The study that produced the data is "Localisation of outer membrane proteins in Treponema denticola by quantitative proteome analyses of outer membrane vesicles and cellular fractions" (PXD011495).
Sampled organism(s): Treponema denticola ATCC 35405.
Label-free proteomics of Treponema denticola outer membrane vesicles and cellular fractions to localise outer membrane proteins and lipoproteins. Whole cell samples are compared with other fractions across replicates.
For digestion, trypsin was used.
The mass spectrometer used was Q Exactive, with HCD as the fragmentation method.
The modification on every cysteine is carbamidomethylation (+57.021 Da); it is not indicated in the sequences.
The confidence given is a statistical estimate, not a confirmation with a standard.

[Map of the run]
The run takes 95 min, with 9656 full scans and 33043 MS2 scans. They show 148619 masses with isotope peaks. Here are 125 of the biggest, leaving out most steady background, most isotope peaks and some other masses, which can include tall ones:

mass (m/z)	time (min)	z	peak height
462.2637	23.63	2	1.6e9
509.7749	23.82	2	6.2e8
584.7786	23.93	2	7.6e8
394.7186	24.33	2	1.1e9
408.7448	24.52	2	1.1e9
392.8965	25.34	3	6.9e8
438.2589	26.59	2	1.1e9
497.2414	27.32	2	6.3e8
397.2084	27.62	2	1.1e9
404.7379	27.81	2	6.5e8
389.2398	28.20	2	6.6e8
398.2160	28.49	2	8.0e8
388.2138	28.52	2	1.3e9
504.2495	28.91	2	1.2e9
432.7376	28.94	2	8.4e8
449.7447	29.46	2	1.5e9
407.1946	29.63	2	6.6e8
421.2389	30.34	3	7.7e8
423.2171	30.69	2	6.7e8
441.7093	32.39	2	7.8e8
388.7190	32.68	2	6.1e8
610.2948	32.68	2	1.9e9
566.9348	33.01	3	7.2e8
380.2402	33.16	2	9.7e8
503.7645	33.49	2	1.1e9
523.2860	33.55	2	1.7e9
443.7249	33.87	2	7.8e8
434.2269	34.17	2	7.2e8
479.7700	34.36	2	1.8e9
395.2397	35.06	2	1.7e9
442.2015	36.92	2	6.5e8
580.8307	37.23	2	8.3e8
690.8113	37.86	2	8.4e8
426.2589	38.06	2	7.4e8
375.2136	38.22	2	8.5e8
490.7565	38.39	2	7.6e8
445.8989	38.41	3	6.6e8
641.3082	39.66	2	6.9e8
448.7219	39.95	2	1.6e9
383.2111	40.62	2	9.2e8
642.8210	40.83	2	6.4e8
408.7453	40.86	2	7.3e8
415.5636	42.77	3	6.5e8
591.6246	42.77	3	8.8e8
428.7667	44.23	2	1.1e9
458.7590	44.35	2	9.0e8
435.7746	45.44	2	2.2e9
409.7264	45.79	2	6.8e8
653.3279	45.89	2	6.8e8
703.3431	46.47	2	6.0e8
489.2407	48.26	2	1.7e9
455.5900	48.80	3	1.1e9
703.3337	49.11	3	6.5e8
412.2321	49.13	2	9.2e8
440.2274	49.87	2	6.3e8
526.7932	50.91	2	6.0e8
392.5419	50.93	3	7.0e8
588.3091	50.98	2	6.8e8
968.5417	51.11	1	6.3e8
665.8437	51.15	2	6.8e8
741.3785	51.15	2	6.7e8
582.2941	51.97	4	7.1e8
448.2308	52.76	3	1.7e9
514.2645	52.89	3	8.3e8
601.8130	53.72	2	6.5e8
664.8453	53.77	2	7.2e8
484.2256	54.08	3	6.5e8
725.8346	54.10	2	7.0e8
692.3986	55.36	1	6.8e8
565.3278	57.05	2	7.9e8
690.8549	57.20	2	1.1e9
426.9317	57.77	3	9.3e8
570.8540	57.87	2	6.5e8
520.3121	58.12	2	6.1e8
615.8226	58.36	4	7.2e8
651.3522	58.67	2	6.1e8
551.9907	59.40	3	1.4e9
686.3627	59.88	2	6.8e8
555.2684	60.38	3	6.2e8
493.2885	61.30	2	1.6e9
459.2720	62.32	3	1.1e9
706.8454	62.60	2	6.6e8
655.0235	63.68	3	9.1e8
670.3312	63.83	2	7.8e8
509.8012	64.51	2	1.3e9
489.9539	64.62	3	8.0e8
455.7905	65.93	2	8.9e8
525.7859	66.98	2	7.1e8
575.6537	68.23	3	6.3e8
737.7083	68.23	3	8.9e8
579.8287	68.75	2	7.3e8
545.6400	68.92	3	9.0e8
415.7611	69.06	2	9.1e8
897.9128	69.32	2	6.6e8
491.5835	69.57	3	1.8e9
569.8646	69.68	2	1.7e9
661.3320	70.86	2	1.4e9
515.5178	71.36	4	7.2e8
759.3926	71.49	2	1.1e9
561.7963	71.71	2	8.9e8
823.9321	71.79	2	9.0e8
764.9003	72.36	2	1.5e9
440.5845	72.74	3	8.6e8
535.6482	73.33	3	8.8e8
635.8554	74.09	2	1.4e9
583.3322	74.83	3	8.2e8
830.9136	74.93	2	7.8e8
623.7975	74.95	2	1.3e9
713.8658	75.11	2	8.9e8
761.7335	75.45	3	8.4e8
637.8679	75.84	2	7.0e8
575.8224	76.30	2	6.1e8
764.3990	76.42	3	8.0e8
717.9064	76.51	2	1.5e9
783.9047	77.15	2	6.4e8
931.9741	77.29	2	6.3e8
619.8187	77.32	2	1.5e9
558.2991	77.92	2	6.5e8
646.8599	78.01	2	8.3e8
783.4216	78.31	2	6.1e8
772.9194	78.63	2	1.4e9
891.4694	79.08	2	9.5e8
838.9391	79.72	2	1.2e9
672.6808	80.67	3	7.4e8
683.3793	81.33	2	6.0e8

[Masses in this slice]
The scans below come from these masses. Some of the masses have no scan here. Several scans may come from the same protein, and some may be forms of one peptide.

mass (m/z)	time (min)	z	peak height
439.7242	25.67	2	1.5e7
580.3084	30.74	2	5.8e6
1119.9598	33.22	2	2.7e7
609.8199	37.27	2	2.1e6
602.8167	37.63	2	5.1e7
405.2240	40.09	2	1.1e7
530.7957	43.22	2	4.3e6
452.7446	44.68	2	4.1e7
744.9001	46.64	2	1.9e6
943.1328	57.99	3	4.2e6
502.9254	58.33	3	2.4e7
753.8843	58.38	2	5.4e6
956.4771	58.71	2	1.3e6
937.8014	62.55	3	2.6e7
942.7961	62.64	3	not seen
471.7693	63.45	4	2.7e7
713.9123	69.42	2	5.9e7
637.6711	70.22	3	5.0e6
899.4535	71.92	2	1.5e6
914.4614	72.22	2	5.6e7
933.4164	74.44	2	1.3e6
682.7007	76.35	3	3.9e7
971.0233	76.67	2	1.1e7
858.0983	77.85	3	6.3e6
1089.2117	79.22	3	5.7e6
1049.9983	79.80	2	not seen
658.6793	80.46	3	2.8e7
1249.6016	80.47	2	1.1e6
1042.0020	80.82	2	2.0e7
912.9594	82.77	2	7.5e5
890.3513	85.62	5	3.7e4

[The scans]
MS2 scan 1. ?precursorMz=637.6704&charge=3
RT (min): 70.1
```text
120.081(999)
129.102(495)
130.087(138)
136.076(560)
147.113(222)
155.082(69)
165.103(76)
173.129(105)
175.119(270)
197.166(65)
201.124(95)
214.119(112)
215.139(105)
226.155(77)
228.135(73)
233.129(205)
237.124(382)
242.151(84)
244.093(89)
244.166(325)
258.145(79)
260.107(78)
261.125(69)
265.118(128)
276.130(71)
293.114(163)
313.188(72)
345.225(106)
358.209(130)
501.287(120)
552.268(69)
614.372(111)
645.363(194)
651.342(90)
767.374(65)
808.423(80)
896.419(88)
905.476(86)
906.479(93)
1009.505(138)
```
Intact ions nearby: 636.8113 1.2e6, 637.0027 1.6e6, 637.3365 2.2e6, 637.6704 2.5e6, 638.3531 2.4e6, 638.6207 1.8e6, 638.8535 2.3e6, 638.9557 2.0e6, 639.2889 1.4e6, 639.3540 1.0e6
Identified fragments: 147.113 y1, 244.166 y2, 358.209 y3, 645.363 y6, 808.423 y7, 905.476 y8, 501.287 b4, 614.372 b5, 129.102 y1-H2O, 130.087 y1-NH3, 226.155 y2-H2O, 173.129 internal SL-CO, 201.124 internal SL, 228.135 internal LN, 233.129 internal PY-CO, 242.151 internal QI, 244.093 internal QD, 260.107 internal MQ, 261.125 internal PY, 120.081 Imm-F, 136.076 Imm-Y, 906.479 y8+i
Sequences that fit:
1. KMQIIFQDPYSSLNPK as its M+2 isotope (confident)
Protein: Oligopeptide/dipeptide ABC transporter, ATP-binding protein (TDE_1067, Q73NT5)

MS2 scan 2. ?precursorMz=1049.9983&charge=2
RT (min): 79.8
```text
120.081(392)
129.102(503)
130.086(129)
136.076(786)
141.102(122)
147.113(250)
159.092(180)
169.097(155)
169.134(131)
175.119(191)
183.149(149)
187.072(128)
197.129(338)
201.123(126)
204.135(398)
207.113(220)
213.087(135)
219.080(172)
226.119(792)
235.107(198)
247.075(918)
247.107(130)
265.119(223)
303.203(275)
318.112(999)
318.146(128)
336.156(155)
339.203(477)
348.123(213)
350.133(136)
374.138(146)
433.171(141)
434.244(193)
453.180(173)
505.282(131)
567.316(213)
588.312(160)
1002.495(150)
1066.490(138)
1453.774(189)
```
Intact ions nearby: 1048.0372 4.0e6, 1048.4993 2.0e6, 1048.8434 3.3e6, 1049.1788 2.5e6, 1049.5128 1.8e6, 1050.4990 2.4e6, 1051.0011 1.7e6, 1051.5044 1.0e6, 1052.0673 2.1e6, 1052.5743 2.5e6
Identified fragments: 147.113 y1, 204.135 y2, 303.203 y3, 434.244 y4, 505.282 y5, 1066.490 y10, 247.075 b2, 318.112 b3, 129.102 y1-H2O, 130.086 y1-NH3, 1002.495 y10-CH4SO, 1453.774 y14-CH4SO, 219.080 a2, 187.072 internal DA, 207.113 internal AY-CO, 226.119 internal PQ, 235.107 internal AY, 247.107 internal YT-H2O, 265.119 internal YT, 318.146 internal GLM[+15.9949], 336.156 internal AYT, 339.203 internal PQL, 350.133 internal DAY, 567.316 internal PQLLD, 136.076 Imm-Y
Sequences that fit:
1. MDAYTPQLLDEGLM[+15.9949]AMVGK (probable)
Protein: Hydro-lyase, tartrate/fumarate family, beta subunit (TDE_1521, Q73MI7)

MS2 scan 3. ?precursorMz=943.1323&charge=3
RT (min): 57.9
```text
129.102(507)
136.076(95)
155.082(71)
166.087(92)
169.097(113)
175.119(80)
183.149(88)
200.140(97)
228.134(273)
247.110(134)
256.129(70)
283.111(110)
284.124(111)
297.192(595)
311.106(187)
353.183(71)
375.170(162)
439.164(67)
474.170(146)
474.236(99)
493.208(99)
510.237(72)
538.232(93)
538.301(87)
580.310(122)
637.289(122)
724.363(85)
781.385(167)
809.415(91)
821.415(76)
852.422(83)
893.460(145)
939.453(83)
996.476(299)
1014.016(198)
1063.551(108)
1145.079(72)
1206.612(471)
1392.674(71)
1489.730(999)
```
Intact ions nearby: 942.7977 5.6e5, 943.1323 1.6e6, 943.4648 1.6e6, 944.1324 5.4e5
Identified fragments: 175.119 y1, 724.363 y6, 781.385 y7, 852.422 y8, 939.453 y9, 996.476 y10, 1206.612 y12, 1392.674 y14, 1489.730 y15, 809.415 y16(2+), 893.460 y18(2+), 1014.016 y21(2+), 1063.551 y22(2+), 1145.079 y23(2+), 228.134 b3, 375.170 b4, 538.232 b5, 474.236 b5-CH4SO, 200.140 a3, 510.237 a5, 155.082 internal GP, 169.097 internal PA, 247.110 internal VM[+15.9949], 256.129 internal SPA, 283.111 internal M[+15.9949]Y-CO, 284.124 internal PGE, 297.192 internal PAK, 311.106 internal M[+15.9949]Y, 353.183 internal PSPA, 474.170 internal M[+15.9949]YY, 580.310 internal PAKPGE, 136.076 Imm-Y
Sequences that fit:
1. GAVM[+15.9949]YYVGPSPAKPGEPIGSAGPTTSYR as its M+1 isotope (confident)
Protein: Hydro-lyase, tartrate/fumarate family, beta subunit (TDE_1521, Q73MI7)

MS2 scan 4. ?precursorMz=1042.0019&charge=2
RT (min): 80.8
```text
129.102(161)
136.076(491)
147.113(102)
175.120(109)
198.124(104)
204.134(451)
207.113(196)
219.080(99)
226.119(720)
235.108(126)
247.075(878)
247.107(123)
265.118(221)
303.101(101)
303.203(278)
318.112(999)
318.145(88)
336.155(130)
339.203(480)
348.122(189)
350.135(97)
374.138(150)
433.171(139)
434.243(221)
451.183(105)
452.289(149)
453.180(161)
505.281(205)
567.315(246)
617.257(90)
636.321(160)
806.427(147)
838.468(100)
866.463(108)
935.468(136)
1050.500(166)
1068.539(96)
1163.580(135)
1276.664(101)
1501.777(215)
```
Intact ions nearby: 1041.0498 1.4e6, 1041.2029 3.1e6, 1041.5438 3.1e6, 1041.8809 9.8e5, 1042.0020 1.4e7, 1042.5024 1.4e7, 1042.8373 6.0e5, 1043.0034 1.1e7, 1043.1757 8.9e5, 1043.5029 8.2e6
Against scan 2, this peptide measures about 15.99 Da lighter. Recurring here: that scan's b2, b3, y1, y2, y3, y4 and y5. Shifted by that mass: scan 2's y10 to 1050.500.
Identified fragments: 147.113 y1, 204.134 y2, 303.203 y3, 434.243 y4, 505.281 y5, 636.321 y6, 806.427 y8, 935.468 y9, 1050.500 y10, 1163.580 y11, 1276.664 y12, 1501.777 y14, 247.075 b2, 318.112 b3, 129.102 y1-H2O, 219.080 a2, 198.124 internal PQ-CO, 207.113 internal AY-CO, 226.119 internal PQ, 235.108 internal AY, 247.107 internal YT-H2O, 265.118 internal YT, 318.145 internal AYT-H2O, 336.155 internal AYT, 339.203 internal PQL, 350.135 internal DAY, 451.183 internal DAYT, 452.289 internal PQLL, 567.315 internal PQLLD, 136.076 Imm-Y
Sequences that fit:
1. MDAYTPQLLDEGLMAMVGK (confident)
Protein: Hydro-lyase, tartrate/fumarate family, beta subunit (TDE_1521, Q73MI7)

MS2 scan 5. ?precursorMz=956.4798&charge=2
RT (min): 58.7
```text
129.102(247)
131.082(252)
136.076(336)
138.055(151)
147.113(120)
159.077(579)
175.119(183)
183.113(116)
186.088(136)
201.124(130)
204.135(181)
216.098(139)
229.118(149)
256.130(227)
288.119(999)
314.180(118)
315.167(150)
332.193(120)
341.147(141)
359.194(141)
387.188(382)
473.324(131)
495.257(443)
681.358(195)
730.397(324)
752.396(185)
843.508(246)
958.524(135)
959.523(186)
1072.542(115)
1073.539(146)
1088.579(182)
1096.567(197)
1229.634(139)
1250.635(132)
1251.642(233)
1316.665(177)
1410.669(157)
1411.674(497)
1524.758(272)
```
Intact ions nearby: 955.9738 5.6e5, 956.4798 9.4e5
Identified fragments: 147.113 y1, 473.324 y4, 843.508 y8, 958.524 y9, 1250.635 y11, 1410.669 y12, 159.077 b2, 288.119 b3, 387.188 b4, 129.102 y1-H2O, 131.082 a2, 359.194 a4, 136.076 Imm-Y, 959.523 y9+i, 1251.642 y11+i, 1411.674 y12+i
Sequences that fit:
1. SAEVICYEDLGAEAVRK as its M+2 isotope (probable)
Protein: Hydro-lyase, tartrate/fumarate family, beta subunit (TDE_1521, Q73MI7)

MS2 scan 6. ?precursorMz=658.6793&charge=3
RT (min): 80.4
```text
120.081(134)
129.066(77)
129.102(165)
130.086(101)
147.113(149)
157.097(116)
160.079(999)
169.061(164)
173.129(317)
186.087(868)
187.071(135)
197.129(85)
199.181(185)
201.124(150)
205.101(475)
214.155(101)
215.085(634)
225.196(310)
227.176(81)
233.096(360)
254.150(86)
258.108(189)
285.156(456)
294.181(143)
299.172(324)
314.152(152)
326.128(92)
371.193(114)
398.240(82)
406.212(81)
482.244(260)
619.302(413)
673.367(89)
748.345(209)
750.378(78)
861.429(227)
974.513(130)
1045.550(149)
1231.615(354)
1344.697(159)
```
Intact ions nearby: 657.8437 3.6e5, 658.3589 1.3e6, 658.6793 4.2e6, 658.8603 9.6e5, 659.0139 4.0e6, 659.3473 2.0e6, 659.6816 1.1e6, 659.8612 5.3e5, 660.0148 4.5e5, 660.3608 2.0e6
Identified fragments: 147.113 y1, 294.181 y2, 482.244 y4, 619.302 y5, 748.345 y6, 861.429 y7, 974.513 y8, 1045.550 y9, 1231.615 y11, 1344.697 y12, 233.096 b2, 129.102 y1-H2O, 130.086 y1-NH3, 215.085 b2-H2O, 314.152 b3-H2O, 205.101 a2, 157.097 internal VG, 169.061 internal GE-H2O, 173.129 internal TV-CO, 186.087 internal GQ, 187.071 internal GE, 199.181 internal II-CO, 201.124 internal TV, 227.176 internal II, 258.108 internal GEA, 285.156 internal VGQ, 299.172 internal GQI, 326.128 internal HGM, 371.193 internal IGEA, 398.240 internal VGQI, 120.081 Imm-F
Sequences that fit:
1. MTVGQIIGEALLEHGMFK (confident)
Protein: Oligopeptide/dipeptide ABC transporter, ATP-binding protein (TDE_1067, Q73NT5)

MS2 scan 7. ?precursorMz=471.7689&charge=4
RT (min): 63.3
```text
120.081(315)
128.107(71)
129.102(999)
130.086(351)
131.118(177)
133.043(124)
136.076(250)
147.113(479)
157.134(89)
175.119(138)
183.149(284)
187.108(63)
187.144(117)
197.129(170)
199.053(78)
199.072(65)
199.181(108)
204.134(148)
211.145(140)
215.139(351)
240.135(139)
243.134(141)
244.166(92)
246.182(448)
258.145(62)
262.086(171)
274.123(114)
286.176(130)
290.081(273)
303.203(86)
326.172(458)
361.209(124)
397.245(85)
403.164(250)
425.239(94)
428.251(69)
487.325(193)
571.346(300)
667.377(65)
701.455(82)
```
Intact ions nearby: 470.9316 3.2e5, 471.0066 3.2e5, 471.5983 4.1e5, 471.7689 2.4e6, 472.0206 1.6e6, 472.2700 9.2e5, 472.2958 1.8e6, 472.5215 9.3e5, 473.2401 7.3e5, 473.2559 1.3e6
Identified fragments: 147.113 y1, 246.182 y2, 361.209 y3, 571.346 y5, 286.176 y5(2+), 274.123 b2, 403.164 b3, 129.102 y1-H2O, 130.086 y1-NH3, 326.172 internal PID, 425.239 internal PIDV, 428.251 internal LEKG, 133.043 Imm-C(cam)
Sequences that fit:
1. LCELLEKGEKLPIDVK (probable)
Protein: Hydro-lyase, tartrate/fumarate family, beta subunit (TDE_1521, Q73MI7)

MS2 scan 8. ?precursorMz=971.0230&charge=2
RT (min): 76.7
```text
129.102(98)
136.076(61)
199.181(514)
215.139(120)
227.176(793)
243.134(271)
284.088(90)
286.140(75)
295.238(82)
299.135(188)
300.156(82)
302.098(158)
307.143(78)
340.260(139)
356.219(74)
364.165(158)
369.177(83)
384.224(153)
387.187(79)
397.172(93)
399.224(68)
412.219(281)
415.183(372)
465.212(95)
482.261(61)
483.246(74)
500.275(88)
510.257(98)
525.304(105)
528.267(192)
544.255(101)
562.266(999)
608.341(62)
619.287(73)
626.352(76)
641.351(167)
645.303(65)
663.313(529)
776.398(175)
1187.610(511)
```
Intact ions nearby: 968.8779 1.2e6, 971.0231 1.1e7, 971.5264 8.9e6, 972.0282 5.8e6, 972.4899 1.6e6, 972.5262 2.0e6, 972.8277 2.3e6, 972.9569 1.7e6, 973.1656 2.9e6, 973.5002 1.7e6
Identified fragments: 307.143 y2, 364.165 y3, 465.212 y4, 562.266 y5, 663.313 y6, 776.398 y7, 1187.610 y11, 227.176 b2, 340.260 b3, 641.351 b6, 129.102 y1-H2O, 544.255 y5-H2O, 645.303 y6-H2O, 199.181 a2, 215.139 internal IT, 243.134 internal LE, 284.088 internal EGD-H2O, 286.140 internal GDI, 299.135 internal PSN, 300.156 internal LEG, 302.098 internal EGD, 356.219 internal LLE, 412.219 internal IPSN, 415.183 internal LEGD, 525.304 internal PSNII, 626.352 internal PSNIIT
Sequences that fit:
1. ILLEGDIPSNIITPTGCK (confident)
Protein: Oligopeptide/dipeptide ABC transporter, ATP-binding protein (TDE_1067, Q73NT5)

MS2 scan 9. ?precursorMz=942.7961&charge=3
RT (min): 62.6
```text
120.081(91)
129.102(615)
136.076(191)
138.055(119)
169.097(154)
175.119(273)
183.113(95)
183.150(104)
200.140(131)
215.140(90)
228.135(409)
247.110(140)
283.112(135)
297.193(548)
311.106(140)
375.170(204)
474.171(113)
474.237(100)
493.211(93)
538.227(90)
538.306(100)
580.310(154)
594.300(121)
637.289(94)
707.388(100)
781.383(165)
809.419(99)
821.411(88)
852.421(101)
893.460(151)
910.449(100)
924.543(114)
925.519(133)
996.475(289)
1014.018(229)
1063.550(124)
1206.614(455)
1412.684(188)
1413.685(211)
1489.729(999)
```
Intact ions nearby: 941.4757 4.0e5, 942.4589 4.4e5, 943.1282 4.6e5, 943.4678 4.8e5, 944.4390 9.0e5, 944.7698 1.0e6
Identified fragments: 175.119 y1, 781.383 y7, 852.421 y8, 996.475 y10, 1206.614 y12, 1489.729 y15, 809.419 y16(2+), 893.460 y18(2+), 1014.018 y21(2+), 1063.550 y22(2+), 228.135 b3, 375.170 b4, 474.237 b5-CH4SO, 200.140 a3, 1413.685 precursor(2+), 169.097 internal PA, 247.110 internal VM[+15.9949], 283.112 internal M[+15.9949]Y-CO, 297.193 internal PAK, 311.106 internal M[+15.9949]Y, 474.171 internal M[+15.9949]YY, 580.310 internal PAKPGE, 136.076 Imm-Y
Sequences that fit:
1. GAVM[+15.9949]YYVGPSPAKPGEPIGSAGPTTSYR (probable)
Protein: Hydro-lyase, tartrate/fumarate family, beta subunit (TDE_1521, Q73MI7)

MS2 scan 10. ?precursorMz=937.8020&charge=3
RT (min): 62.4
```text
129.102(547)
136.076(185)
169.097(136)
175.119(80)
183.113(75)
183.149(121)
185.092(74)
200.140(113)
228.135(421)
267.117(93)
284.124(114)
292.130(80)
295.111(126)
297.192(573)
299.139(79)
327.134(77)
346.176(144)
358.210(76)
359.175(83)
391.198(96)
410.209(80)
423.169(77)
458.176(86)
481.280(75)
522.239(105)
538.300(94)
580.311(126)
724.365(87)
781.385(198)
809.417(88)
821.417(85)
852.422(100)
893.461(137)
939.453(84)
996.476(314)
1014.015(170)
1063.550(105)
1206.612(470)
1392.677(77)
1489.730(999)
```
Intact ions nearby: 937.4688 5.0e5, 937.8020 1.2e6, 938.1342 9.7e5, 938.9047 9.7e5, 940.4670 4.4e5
Identified fragments: 175.119 y1, 724.365 y6, 781.385 y7, 391.198 y7(2+), 852.422 y8, 939.453 y9, 996.476 y10, 1206.612 y12, 1392.677 y14, 1489.730 y15, 809.417 y16(2+), 893.461 y18(2+), 1014.015 y21(2+), 1063.550 y22(2+), 228.135 b3, 359.175 b4, 522.239 b5, 200.140 a3, 169.097 internal PA, 185.092 internal PS, 267.117 internal MY-CO, 284.124 internal PGE, 295.111 internal MY, 297.192 internal PAK, 299.139 internal YY-CO, 327.134 internal YY, 458.176 internal MYY, 481.280 internal PSPAK, 580.311 internal PAKPGE, 136.076 Imm-Y
Sequences that fit:
1. GAVMYYVGPSPAKPGEPIGSAGPTTSYR as its M+1 isotope (confident)
Protein: Hydro-lyase, tartrate/fumarate family, beta subunit (TDE_1521, Q73MI7)

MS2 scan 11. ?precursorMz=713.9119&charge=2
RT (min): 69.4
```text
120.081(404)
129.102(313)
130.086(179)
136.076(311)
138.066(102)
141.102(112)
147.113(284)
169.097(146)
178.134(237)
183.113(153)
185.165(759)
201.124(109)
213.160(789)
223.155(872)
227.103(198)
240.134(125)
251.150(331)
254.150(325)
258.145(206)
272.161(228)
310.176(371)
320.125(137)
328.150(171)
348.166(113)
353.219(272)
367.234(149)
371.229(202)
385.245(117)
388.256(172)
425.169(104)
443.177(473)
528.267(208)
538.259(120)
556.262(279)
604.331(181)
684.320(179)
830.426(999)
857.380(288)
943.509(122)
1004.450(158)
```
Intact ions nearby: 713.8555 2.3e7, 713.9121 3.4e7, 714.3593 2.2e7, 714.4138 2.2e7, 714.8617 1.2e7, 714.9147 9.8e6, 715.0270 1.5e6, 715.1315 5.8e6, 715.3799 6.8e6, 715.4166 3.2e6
Identified fragments: 147.113 y1, 388.256 y3, 604.331 y5, 830.426 y7, 943.509 y8, 213.160 b2, 129.102 y1-H2O, 130.086 y1-NH3, 258.145 y2-NH3, 371.229 y3-NH3, 185.165 a2, 254.150 internal LSA-H2O, 272.161 internal LSA, 328.150 internal PET, 385.245 internal LLSA, 443.177 internal PETD, 556.262 internal PETDL, 684.320 internal PETDLQ
Sequences that fit:
1. VLLSAIPETDLQK (confident)
Protein: Oligopeptide/dipeptide ABC transporter, ATP-binding protein (TDE_1067, Q73NT5)

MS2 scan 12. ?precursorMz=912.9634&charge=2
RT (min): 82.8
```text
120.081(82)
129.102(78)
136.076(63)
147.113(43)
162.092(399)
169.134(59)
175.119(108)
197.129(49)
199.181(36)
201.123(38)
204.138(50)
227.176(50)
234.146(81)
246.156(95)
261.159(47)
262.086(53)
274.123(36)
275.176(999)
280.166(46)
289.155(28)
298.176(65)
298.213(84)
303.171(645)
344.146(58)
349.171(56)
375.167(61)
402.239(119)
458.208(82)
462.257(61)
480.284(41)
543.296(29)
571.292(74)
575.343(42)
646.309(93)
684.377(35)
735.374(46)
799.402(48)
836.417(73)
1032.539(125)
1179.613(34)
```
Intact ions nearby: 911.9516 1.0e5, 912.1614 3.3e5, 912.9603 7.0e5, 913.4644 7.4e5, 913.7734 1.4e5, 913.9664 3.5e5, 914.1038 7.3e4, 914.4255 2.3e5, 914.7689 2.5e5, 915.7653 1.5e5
Identified fragments: 147.113 y1, 234.146 y2, 349.171 y3, 462.257 y4, 575.343 y5, 735.374 y6, 836.417 y7, 1032.539 y9, 1179.613 y10, 303.171 b2, 402.239 b3, 646.309 b5, 129.102 y1-H2O, 275.176 a2, 169.134 internal PV-CO, 197.129 internal PV, 199.181 internal II-CO, 201.123 internal VT, 227.176 internal II, 262.086 internal TC, 274.123 internal CI, 280.166 internal PVT-H2O, 298.176 internal PVT, 344.146 internal VED, 458.208 internal PVTC, 571.292 internal PVTCI, 684.377 internal PVTCII, 120.081 Imm-F, 136.076 Imm-Y
Sequences that fit:
1. [+26.0157]-LYVEDFPVTCIIDSK (probable)
Protein: Hydro-lyase, tartrate/fumarate family, beta subunit (TDE_1521, Q73MI7)

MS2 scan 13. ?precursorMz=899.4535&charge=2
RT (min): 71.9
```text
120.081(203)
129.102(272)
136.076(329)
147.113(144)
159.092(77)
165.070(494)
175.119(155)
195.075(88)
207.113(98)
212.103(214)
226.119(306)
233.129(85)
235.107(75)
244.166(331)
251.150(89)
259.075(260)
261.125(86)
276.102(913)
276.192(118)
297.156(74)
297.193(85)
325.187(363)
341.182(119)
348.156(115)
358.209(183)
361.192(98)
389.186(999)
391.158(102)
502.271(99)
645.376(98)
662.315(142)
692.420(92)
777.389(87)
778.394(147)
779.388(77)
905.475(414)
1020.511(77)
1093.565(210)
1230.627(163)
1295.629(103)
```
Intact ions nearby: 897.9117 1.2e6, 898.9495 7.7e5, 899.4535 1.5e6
Identified fragments: 147.113 y1, 244.166 y2, 358.209 y3, 905.475 y8, 1020.511 y9, 1295.629 y11, 276.102 b2, 389.186 b3, 502.271 b4, 129.102 y1-H2O, 341.182 y3-NH3, 212.103 b2-CH4SO, 259.075 b2-NH3, 325.187 b3-CH4SO, 361.192 a3, 233.129 internal PY-CO, 261.125 internal PY, 348.156 internal PYS, 662.315 internal PYSSLN, 120.081 Imm-F, 136.076 Imm-Y
Sequences that fit:
1. M[+15.9949]QIIFQDPYSSLNPK as its M+1 isotope (confident)
Protein: Oligopeptide/dipeptide ABC transporter, ATP-binding protein (TDE_1067, Q73NT5)

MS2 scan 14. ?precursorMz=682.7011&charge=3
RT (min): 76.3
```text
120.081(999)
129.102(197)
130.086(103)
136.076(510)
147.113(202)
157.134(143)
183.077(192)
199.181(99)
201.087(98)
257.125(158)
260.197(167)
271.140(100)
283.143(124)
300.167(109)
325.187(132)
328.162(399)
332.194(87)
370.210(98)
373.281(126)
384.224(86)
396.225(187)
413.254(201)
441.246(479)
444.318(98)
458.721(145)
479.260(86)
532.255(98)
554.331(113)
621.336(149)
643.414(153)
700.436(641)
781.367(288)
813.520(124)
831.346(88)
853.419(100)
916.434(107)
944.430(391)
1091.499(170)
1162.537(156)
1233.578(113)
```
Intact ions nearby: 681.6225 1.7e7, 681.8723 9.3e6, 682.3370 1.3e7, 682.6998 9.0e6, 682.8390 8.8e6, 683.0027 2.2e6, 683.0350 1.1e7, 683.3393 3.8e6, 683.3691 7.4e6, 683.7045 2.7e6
Identified fragments: 147.113 y1, 260.197 y2, 373.281 y3, 444.318 y4, 643.414 y7, 700.436 y8, 813.520 y9, 621.336 b6, 781.367 b7, 944.430 b8, 1091.499 b9, 1162.537 b10, 1233.578 b11, 129.102 y1-H2O, 130.086 y1-NH3, 199.181 a2, 916.434 a8, 257.125 internal GGAA, 271.140 internal GAAA, 120.081 Imm-F, 136.076 Imm-Y
Sequences that fit:
1. IIEHGACYFAAIGGAAALIK (confident)
Protein: Hydro-lyase, tartrate/fumarate family, beta subunit (TDE_1521, Q73MI7)

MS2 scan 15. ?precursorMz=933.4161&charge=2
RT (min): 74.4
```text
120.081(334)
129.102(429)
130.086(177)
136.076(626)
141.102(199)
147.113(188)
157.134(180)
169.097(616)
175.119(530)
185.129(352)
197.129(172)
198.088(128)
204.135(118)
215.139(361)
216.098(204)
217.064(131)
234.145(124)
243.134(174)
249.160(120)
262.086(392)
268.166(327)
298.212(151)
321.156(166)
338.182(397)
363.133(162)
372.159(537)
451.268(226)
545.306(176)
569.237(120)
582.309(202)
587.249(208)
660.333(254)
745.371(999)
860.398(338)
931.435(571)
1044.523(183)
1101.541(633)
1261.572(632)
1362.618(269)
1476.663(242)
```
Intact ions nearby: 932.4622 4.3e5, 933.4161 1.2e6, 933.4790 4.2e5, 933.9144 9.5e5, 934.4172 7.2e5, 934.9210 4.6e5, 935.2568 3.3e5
Identified fragments: 175.119 y1, 338.182 y2, 451.268 y3, 582.309 y4, 745.371 y5, 860.398 y6, 931.435 y7, 1044.523 y8, 1101.541 y9, 1261.572 y10, 1362.618 y11, 1476.663 y12, 243.134 b2, 321.156 y2-NH3, 372.159 b3-H2O, 587.249 b5-H2O, 215.139 a2, 157.134 internal LA-CO, 185.129 internal LA, 198.088 internal NT-H2O, 216.098 internal NT, 262.086 internal M[+15.9949]N, 363.133 internal M[+15.9949]NT, 136.076 Imm-Y
Sequences that fit:
1. EIM[+15.9949]NTCGLADYMIYR (confident)
Protein: Oligopeptide/dipeptide ABC transporter, ATP-binding protein (TDE_1067, Q73NT5)

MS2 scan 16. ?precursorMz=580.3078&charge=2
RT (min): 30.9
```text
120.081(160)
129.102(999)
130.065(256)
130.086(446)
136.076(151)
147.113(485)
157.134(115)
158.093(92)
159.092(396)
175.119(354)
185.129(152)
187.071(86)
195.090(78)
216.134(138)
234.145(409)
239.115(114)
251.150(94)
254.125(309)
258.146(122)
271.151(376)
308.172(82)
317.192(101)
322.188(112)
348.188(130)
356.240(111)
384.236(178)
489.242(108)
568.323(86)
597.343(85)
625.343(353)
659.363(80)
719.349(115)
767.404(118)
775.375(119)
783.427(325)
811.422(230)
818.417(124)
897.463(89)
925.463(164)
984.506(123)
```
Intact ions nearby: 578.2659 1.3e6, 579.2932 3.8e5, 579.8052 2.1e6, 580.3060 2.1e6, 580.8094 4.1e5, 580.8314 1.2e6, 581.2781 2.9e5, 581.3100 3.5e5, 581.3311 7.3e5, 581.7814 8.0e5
Identified fragments: 147.113 y1, 234.145 y2, 348.188 y3, 775.375 y7, 271.151 b2, 384.236 b3, 568.323 b5, 625.343 b6, 811.422 b7, 925.463 b8, 129.102 y1-H2O, 130.086 y1-NH3, 216.134 y2-H2O, 254.125 b2-NH3, 356.240 a3, 597.343 a6, 783.427 a7, 159.092 Imm-W
Sequences that fit:
1. NRIPSGWNSK as its M+1 isotope (confident)
Protein: (R)-hydroxyglutaryl-CoA dehydratase activator (hgdC, Q73QQ6)

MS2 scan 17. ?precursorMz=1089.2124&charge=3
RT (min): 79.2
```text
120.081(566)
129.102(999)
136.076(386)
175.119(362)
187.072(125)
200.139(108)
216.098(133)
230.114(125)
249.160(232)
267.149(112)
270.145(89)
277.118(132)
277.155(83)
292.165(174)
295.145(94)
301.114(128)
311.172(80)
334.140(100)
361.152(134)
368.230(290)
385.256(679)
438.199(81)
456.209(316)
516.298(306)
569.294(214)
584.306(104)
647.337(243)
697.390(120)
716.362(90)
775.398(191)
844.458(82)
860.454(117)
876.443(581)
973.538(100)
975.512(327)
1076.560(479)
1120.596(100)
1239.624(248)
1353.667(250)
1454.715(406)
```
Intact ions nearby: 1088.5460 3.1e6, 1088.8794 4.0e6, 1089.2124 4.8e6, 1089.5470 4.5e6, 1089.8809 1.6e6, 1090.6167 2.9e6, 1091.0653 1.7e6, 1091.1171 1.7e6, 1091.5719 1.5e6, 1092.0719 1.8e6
Identified fragments: 175.119 y1, 385.256 y3, 516.298 y4, 647.337 y5, 775.398 y6, 876.443 y7, 975.512 y8, 1076.560 y9, 1239.624 y10, 1353.667 y11, 1454.715 y12, 277.155 b2, 860.454 b8, 973.538 b9, 1120.596 b10, 368.230 y3-NH3, 249.160 a2, 187.072 internal GE, 216.098 internal TN, 230.114 internal TQ, 267.149 internal FF-CO, 270.145 internal PTA, 277.118 internal FE, 292.165 internal YK, 295.145 internal FF, 301.114 internal GEN, 334.140 internal FEG, 361.152 internal TQM, 456.209 internal PTAGE, 569.294 internal PTAGEI, 120.081 Imm-F, 136.076 Imm-Y
Sequences that fit:
1. LYKPTAGEIFFEGENITNYTVTQMMPLR as its M+2 isotope (confident)
Protein: Oligopeptide/dipeptide ABC transporter, ATP-binding protein (TDE_1067, Q73NT5)

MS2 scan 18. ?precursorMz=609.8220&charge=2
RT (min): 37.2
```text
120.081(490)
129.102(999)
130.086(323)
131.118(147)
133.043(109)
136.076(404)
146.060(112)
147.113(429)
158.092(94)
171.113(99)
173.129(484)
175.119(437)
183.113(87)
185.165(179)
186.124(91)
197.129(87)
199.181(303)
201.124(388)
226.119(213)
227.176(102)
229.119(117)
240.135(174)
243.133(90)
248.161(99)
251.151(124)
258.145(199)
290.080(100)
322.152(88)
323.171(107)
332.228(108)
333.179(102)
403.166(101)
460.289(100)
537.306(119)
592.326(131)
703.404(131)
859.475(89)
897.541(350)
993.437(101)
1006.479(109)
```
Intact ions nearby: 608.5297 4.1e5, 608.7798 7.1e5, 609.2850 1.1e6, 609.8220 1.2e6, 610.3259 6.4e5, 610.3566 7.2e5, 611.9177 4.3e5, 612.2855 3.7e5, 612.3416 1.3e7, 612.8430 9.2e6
Identified fragments: 147.113 y1, 333.179 y3, 703.404 y6, 403.166 b3, 129.102 y1-H2O, 130.086 y1-NH3, 258.145 y2-H2O, 133.043 Imm-C(cam)
Sequences that fit:
1. LCELLEKGEK (possible)
Protein: Hydro-lyase, tartrate/fumarate family, beta subunit (TDE_1521, Q73MI7), if the peptide is right

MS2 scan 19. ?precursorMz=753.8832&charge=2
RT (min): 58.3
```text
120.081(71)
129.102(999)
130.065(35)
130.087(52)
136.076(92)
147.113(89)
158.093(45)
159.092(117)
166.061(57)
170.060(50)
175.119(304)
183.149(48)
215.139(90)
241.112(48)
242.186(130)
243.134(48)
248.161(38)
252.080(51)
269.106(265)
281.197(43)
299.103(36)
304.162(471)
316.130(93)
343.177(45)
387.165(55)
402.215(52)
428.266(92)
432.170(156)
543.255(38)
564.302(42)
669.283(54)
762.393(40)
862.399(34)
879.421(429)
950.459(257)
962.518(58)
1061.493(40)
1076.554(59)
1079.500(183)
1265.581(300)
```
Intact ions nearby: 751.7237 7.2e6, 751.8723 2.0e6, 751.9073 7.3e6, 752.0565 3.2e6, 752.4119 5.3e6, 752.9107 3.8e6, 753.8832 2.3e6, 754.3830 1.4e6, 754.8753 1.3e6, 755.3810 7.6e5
Identified fragments: 175.119 y1, 304.162 y2, 669.283 y5, 879.421 y7, 950.459 y8, 1079.500 y9, 1265.581 y10, 242.186 b2, 428.266 b3, 158.093 y1-NH3, 862.399 y7-NH3, 1061.493 y9-H2O, 316.130 internal WE, 387.165 internal WEA, 136.076 Imm-Y, 159.092 Imm-W
Sequences that fit:
1. LKWEAPISYDER (probable)

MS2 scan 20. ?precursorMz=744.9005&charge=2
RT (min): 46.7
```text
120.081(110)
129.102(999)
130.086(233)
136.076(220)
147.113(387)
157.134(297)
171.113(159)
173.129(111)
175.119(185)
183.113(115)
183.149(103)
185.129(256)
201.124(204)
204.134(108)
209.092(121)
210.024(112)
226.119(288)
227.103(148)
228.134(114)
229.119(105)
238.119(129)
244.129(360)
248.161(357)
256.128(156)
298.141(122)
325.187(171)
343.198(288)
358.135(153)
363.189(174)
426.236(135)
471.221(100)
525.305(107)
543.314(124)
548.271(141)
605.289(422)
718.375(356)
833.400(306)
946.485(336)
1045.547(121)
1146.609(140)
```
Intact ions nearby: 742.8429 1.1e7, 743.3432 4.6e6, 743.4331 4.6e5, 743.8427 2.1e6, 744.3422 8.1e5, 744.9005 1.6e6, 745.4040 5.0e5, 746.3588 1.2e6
Identified fragments: 147.113 y1, 248.161 y2, 363.189 y3, 548.271 y5, 605.289 y6, 718.375 y7, 833.400 y8, 946.485 y9, 1045.547 y10, 1146.609 y11, 244.129 b2, 343.198 b3, 543.314 b5, 129.102 y1-H2O, 130.086 y1-NH3, 226.119 b2-H2O, 227.103 b2-NH3, 325.187 b3-H2O, 426.236 b4-H2O, 525.305 b5-H2O, 171.113 internal IG, 173.129 internal VT-CO, 183.113 internal VT-H2O, 201.124 internal VT, 228.134 internal IGG, 229.119 internal ID, 358.135 internal GGQD
Sequences that fit:
1. KDVTVIDIGGQDTK (confident)
Protein: (R)-hydroxyglutaryl-CoA dehydratase activator (hgdC, Q73QQ6)

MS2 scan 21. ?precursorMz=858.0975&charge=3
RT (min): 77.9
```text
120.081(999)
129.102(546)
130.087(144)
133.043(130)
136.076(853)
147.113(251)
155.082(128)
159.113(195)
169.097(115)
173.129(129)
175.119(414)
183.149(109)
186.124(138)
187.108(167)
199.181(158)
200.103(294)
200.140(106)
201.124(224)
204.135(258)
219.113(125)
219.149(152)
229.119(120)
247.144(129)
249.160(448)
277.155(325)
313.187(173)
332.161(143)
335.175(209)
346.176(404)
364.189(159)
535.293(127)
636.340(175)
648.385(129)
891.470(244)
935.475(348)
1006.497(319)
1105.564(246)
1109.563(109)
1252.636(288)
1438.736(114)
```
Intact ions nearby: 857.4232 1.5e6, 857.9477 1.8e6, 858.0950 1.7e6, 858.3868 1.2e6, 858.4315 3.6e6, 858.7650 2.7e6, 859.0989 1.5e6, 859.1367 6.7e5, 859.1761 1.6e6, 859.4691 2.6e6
Identified fragments: 147.113 y1, 204.135 y2, 335.175 y3, 535.293 y5, 636.340 y6, 186.124 b2, 129.102 y1-H2O, 130.087 y1-NH3, 187.108 y2-NH3, 169.097 b2-NH3, 332.161 internal SLM, 120.081 Imm-F, 133.043 Imm-C(cam)
Sequences that fit:
1. GKDLNLSSVCTVFAESEVTSLMGK (probable)
Protein: (R)-hydroxyglutaryl-CoA dehydratase activator (hgdC, Q73QQ6)

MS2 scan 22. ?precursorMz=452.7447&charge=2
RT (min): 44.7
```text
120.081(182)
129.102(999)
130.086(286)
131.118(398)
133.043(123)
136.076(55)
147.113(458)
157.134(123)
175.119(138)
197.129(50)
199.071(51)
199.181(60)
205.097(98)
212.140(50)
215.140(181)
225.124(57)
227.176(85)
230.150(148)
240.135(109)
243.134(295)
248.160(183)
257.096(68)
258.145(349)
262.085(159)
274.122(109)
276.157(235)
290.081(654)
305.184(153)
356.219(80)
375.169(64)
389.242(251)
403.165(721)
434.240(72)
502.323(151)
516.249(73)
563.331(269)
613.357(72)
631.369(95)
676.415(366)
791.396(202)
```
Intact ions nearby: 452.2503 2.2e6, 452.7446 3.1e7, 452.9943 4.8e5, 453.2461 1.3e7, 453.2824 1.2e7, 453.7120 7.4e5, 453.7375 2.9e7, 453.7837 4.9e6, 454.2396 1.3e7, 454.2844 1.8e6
Compared with scan 7, the neutral mass is about 979.57 Da lighter. The peaks in common include that scan's b2, b3 and y1.
Identified fragments: 147.113 y1, 276.157 y2, 389.242 y3, 502.323 y4, 631.369 y5, 791.396 y6, 274.122 b2, 403.165 b3, 516.249 b4, 129.102 y1-H2O, 130.086 y1-NH3, 258.145 y2-H2O, 613.357 y5-H2O, 375.169 a3, 356.219 internal ELL, 133.043 Imm-C(cam)
Sequences that fit:
1. LCELLEK (confident)
Protein: Hydro-lyase, tartrate/fumarate family, beta subunit (TDE_1521, Q73MI7)

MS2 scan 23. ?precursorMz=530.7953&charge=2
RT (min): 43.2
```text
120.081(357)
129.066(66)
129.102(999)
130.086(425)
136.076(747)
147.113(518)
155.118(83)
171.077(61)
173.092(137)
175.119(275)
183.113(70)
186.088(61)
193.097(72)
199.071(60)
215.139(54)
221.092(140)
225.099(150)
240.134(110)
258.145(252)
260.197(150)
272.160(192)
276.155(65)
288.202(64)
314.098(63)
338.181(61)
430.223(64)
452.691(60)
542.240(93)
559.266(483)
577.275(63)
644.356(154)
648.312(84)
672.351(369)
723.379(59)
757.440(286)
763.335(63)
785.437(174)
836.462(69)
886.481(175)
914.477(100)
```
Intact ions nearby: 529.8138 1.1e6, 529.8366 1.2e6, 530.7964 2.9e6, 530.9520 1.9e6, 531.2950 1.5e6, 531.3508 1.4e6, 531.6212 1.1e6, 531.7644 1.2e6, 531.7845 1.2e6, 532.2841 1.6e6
Compared with scan 22, this peptide measures about 156.10 Da heavier. The peaks in common include scan 22's y1 and y2. Shifted by that mass: scan 22's b2 to 430.223 (b3 here), b3 to 559.266 (b4 here), b4 to 672.351 (b5 here).
Identified fragments: 147.113 y1, 276.155 y2, 430.223 b3, 559.266 b4, 672.351 b5, 785.437 b6, 914.477 b7, 129.102 y1-H2O, 130.086 y1-NH3, 258.145 y2-H2O, 542.240 b4-NH3, 644.356 a5, 757.440 a6, 886.481 a7
Sequences that fit:
1. RLCELLEK (confident)
Protein: Hydro-lyase, tartrate/fumarate family, beta subunit (TDE_1521, Q73MI7)

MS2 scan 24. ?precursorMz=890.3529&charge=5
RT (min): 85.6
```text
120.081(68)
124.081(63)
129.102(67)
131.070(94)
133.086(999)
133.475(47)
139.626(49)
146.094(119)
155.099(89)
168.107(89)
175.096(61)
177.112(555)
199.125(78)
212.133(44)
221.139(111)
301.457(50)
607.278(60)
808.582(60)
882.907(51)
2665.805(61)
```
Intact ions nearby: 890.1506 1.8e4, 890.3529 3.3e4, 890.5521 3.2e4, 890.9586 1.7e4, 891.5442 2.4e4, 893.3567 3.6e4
Identified fragments: no assignments
Sequences that fit: unknown

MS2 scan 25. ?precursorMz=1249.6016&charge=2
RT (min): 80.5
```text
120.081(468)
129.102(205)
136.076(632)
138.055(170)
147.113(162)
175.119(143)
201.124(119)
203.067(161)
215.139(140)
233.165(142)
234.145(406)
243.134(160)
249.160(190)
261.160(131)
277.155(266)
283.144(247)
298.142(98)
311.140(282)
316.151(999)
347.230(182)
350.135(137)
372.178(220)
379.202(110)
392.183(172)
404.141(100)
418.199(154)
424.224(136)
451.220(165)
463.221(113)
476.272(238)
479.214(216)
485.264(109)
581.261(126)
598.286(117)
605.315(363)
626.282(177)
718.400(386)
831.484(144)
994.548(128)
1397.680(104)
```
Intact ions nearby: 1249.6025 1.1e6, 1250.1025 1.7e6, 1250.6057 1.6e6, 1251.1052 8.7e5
Identified fragments: 147.113 y1, 234.145 y2, 347.230 y3, 476.272 y4, 605.315 y5, 718.400 y6, 831.484 y7, 994.548 y8, 1397.680 y12, 203.067 b2, 316.151 b3, 479.214 b4, 626.282 b5, 129.102 y1-H2O, 298.142 b3-H2O, 451.220 a4, 598.286 a5, 201.124 internal IS, 215.139 internal LT, 233.165 internal FL-CO, 243.134 internal IE, 249.160 internal LY-CO, 261.160 internal FL, 277.155 internal LY, 283.144 internal YF-CO, 311.140 internal YF, 372.178 internal IEE, 392.183 internal DLY, 404.141 internal SSND, 424.224 internal LYF, 485.264 internal IIEE, 120.081 Imm-F, 136.076 Imm-Y
Sequences that fit:
1. SDLYFLTGGFSSNDYIIEEISK (confident)
Protein: (R)-hydroxyglutaryl-CoA dehydratase activator (hgdC, Q73QQ6)

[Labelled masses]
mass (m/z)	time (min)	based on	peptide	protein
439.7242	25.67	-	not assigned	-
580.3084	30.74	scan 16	NRIPSGWNSK as its M+1 isotope	hgdC
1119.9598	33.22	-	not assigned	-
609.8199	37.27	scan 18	LCELLEKGEK (uncertain)	Hydro-lyase, tartrate/fumarate family, beta subunit (Q73MI7), if the peptide is right
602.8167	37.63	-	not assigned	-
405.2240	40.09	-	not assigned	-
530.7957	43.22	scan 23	RLCELLEK	Hydro-lyase, tartrate/fumarate family, beta subunit (Q73MI7)
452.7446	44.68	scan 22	LCELLEK	Hydro-lyase, tartrate/fumarate family, beta subunit (Q73MI7)
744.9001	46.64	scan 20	KDVTVIDIGGQDTK	hgdC
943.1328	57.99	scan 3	GAVM[+15.9949]YYVGPSPAKPGEPIGSAGPTTSYR as its M+1 isotope	Hydro-lyase, tartrate/fumarate family, beta subunit (Q73MI7)
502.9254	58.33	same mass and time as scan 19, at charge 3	LKWEAPISYDER	-
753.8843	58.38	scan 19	LKWEAPISYDER	-
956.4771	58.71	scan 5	SAEVICYEDLGAEAVRK as its M+2 isotope	Hydro-lyase, tartrate/fumarate family, beta subunit (Q73MI7)
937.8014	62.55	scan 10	GAVMYYVGPSPAKPGEPIGSAGPTTSYR as its M+1 isotope	Hydro-lyase, tartrate/fumarate family, beta subunit (Q73MI7)
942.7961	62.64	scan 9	GAVM[+15.9949]YYVGPSPAKPGEPIGSAGPTTSYR	Hydro-lyase, tartrate/fumarate family, beta subunit (Q73MI7)
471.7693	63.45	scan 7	LCELLEKGEKLPIDVK	Hydro-lyase, tartrate/fumarate family, beta subunit (Q73MI7)
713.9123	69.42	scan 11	VLLSAIPETDLQK	Oligopeptide/dipeptide ABC transporter, ATP-binding protein (Q73NT5)
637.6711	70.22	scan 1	KMQIIFQDPYSSLNPK as its M+2 isotope	Oligopeptide/dipeptide ABC transporter, ATP-binding protein (Q73NT5)
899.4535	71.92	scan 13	M[+15.9949]QIIFQDPYSSLNPK as its M+1 isotope	Oligopeptide/dipeptide ABC transporter, ATP-binding protein (Q73NT5)
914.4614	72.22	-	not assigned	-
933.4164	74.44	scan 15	EIM[+15.9949]NTCGLADYMIYR	Oligopeptide/dipeptide ABC transporter, ATP-binding protein (Q73NT5)
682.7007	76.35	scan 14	IIEHGACYFAAIGGAAALIK	Hydro-lyase, tartrate/fumarate family, beta subunit (Q73MI7)
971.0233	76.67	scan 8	ILLEGDIPSNIITPTGCK	Oligopeptide/dipeptide ABC transporter, ATP-binding protein (Q73NT5)
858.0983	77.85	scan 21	GKDLNLSSVCTVFAESEVTSLMGK	hgdC
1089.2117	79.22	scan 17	LYKPTAGEIFFEGENITNYTVTQMMPLR as its M+2 isotope	Oligopeptide/dipeptide ABC transporter, ATP-binding protein (Q73NT5)
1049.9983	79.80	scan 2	MDAYTPQLLDEGLM[+15.9949]AMVGK	Hydro-lyase, tartrate/fumarate family, beta subunit (Q73MI7)
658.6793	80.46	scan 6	MTVGQIIGEALLEHGMFK	Oligopeptide/dipeptide ABC transporter, ATP-binding protein (Q73NT5)
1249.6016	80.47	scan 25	SDLYFLTGGFSSNDYIIEEISK	hgdC
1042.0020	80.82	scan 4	MDAYTPQLLDEGLMAMVGK	Hydro-lyase, tartrate/fumarate family, beta subunit (Q73MI7)
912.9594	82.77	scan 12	[+26.0157]-LYVEDFPVTCIIDSK	Hydro-lyase, tartrate/fumarate family, beta subunit (Q73MI7)
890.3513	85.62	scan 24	not assigned	-

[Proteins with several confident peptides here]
- Scans 1, 6, 8, 11, 13, 15 and 17: 7 peptides of Oligopeptide/dipeptide ABC transporter, ATP-binding protein (TDE_1067, Q73NT5). These scans cover residues 121-148, 150-183, 195-209, 312-324 and 331-348 of its 385 residues.
- Scans 2, 3, 4, 5, 7, 9, 10, 12, 14, 22 and 23: 8 peptides of Hydro-lyase, tartrate/fumarate family, beta subunit (TDE_1521, Q73MI7). These scans cover residues 41-104, 115-134 and 139-170 of its 187 residues. Scan 18 may belong here too.
- Scans 16, 20, 21 and 25: 4 peptides of (R)-hydroxyglutaryl-CoA dehydratase activator (hgdC, Q73QQ6). These scans cover residues 29-38, 92-105, 152-175 and 204-225 of its 249 residues.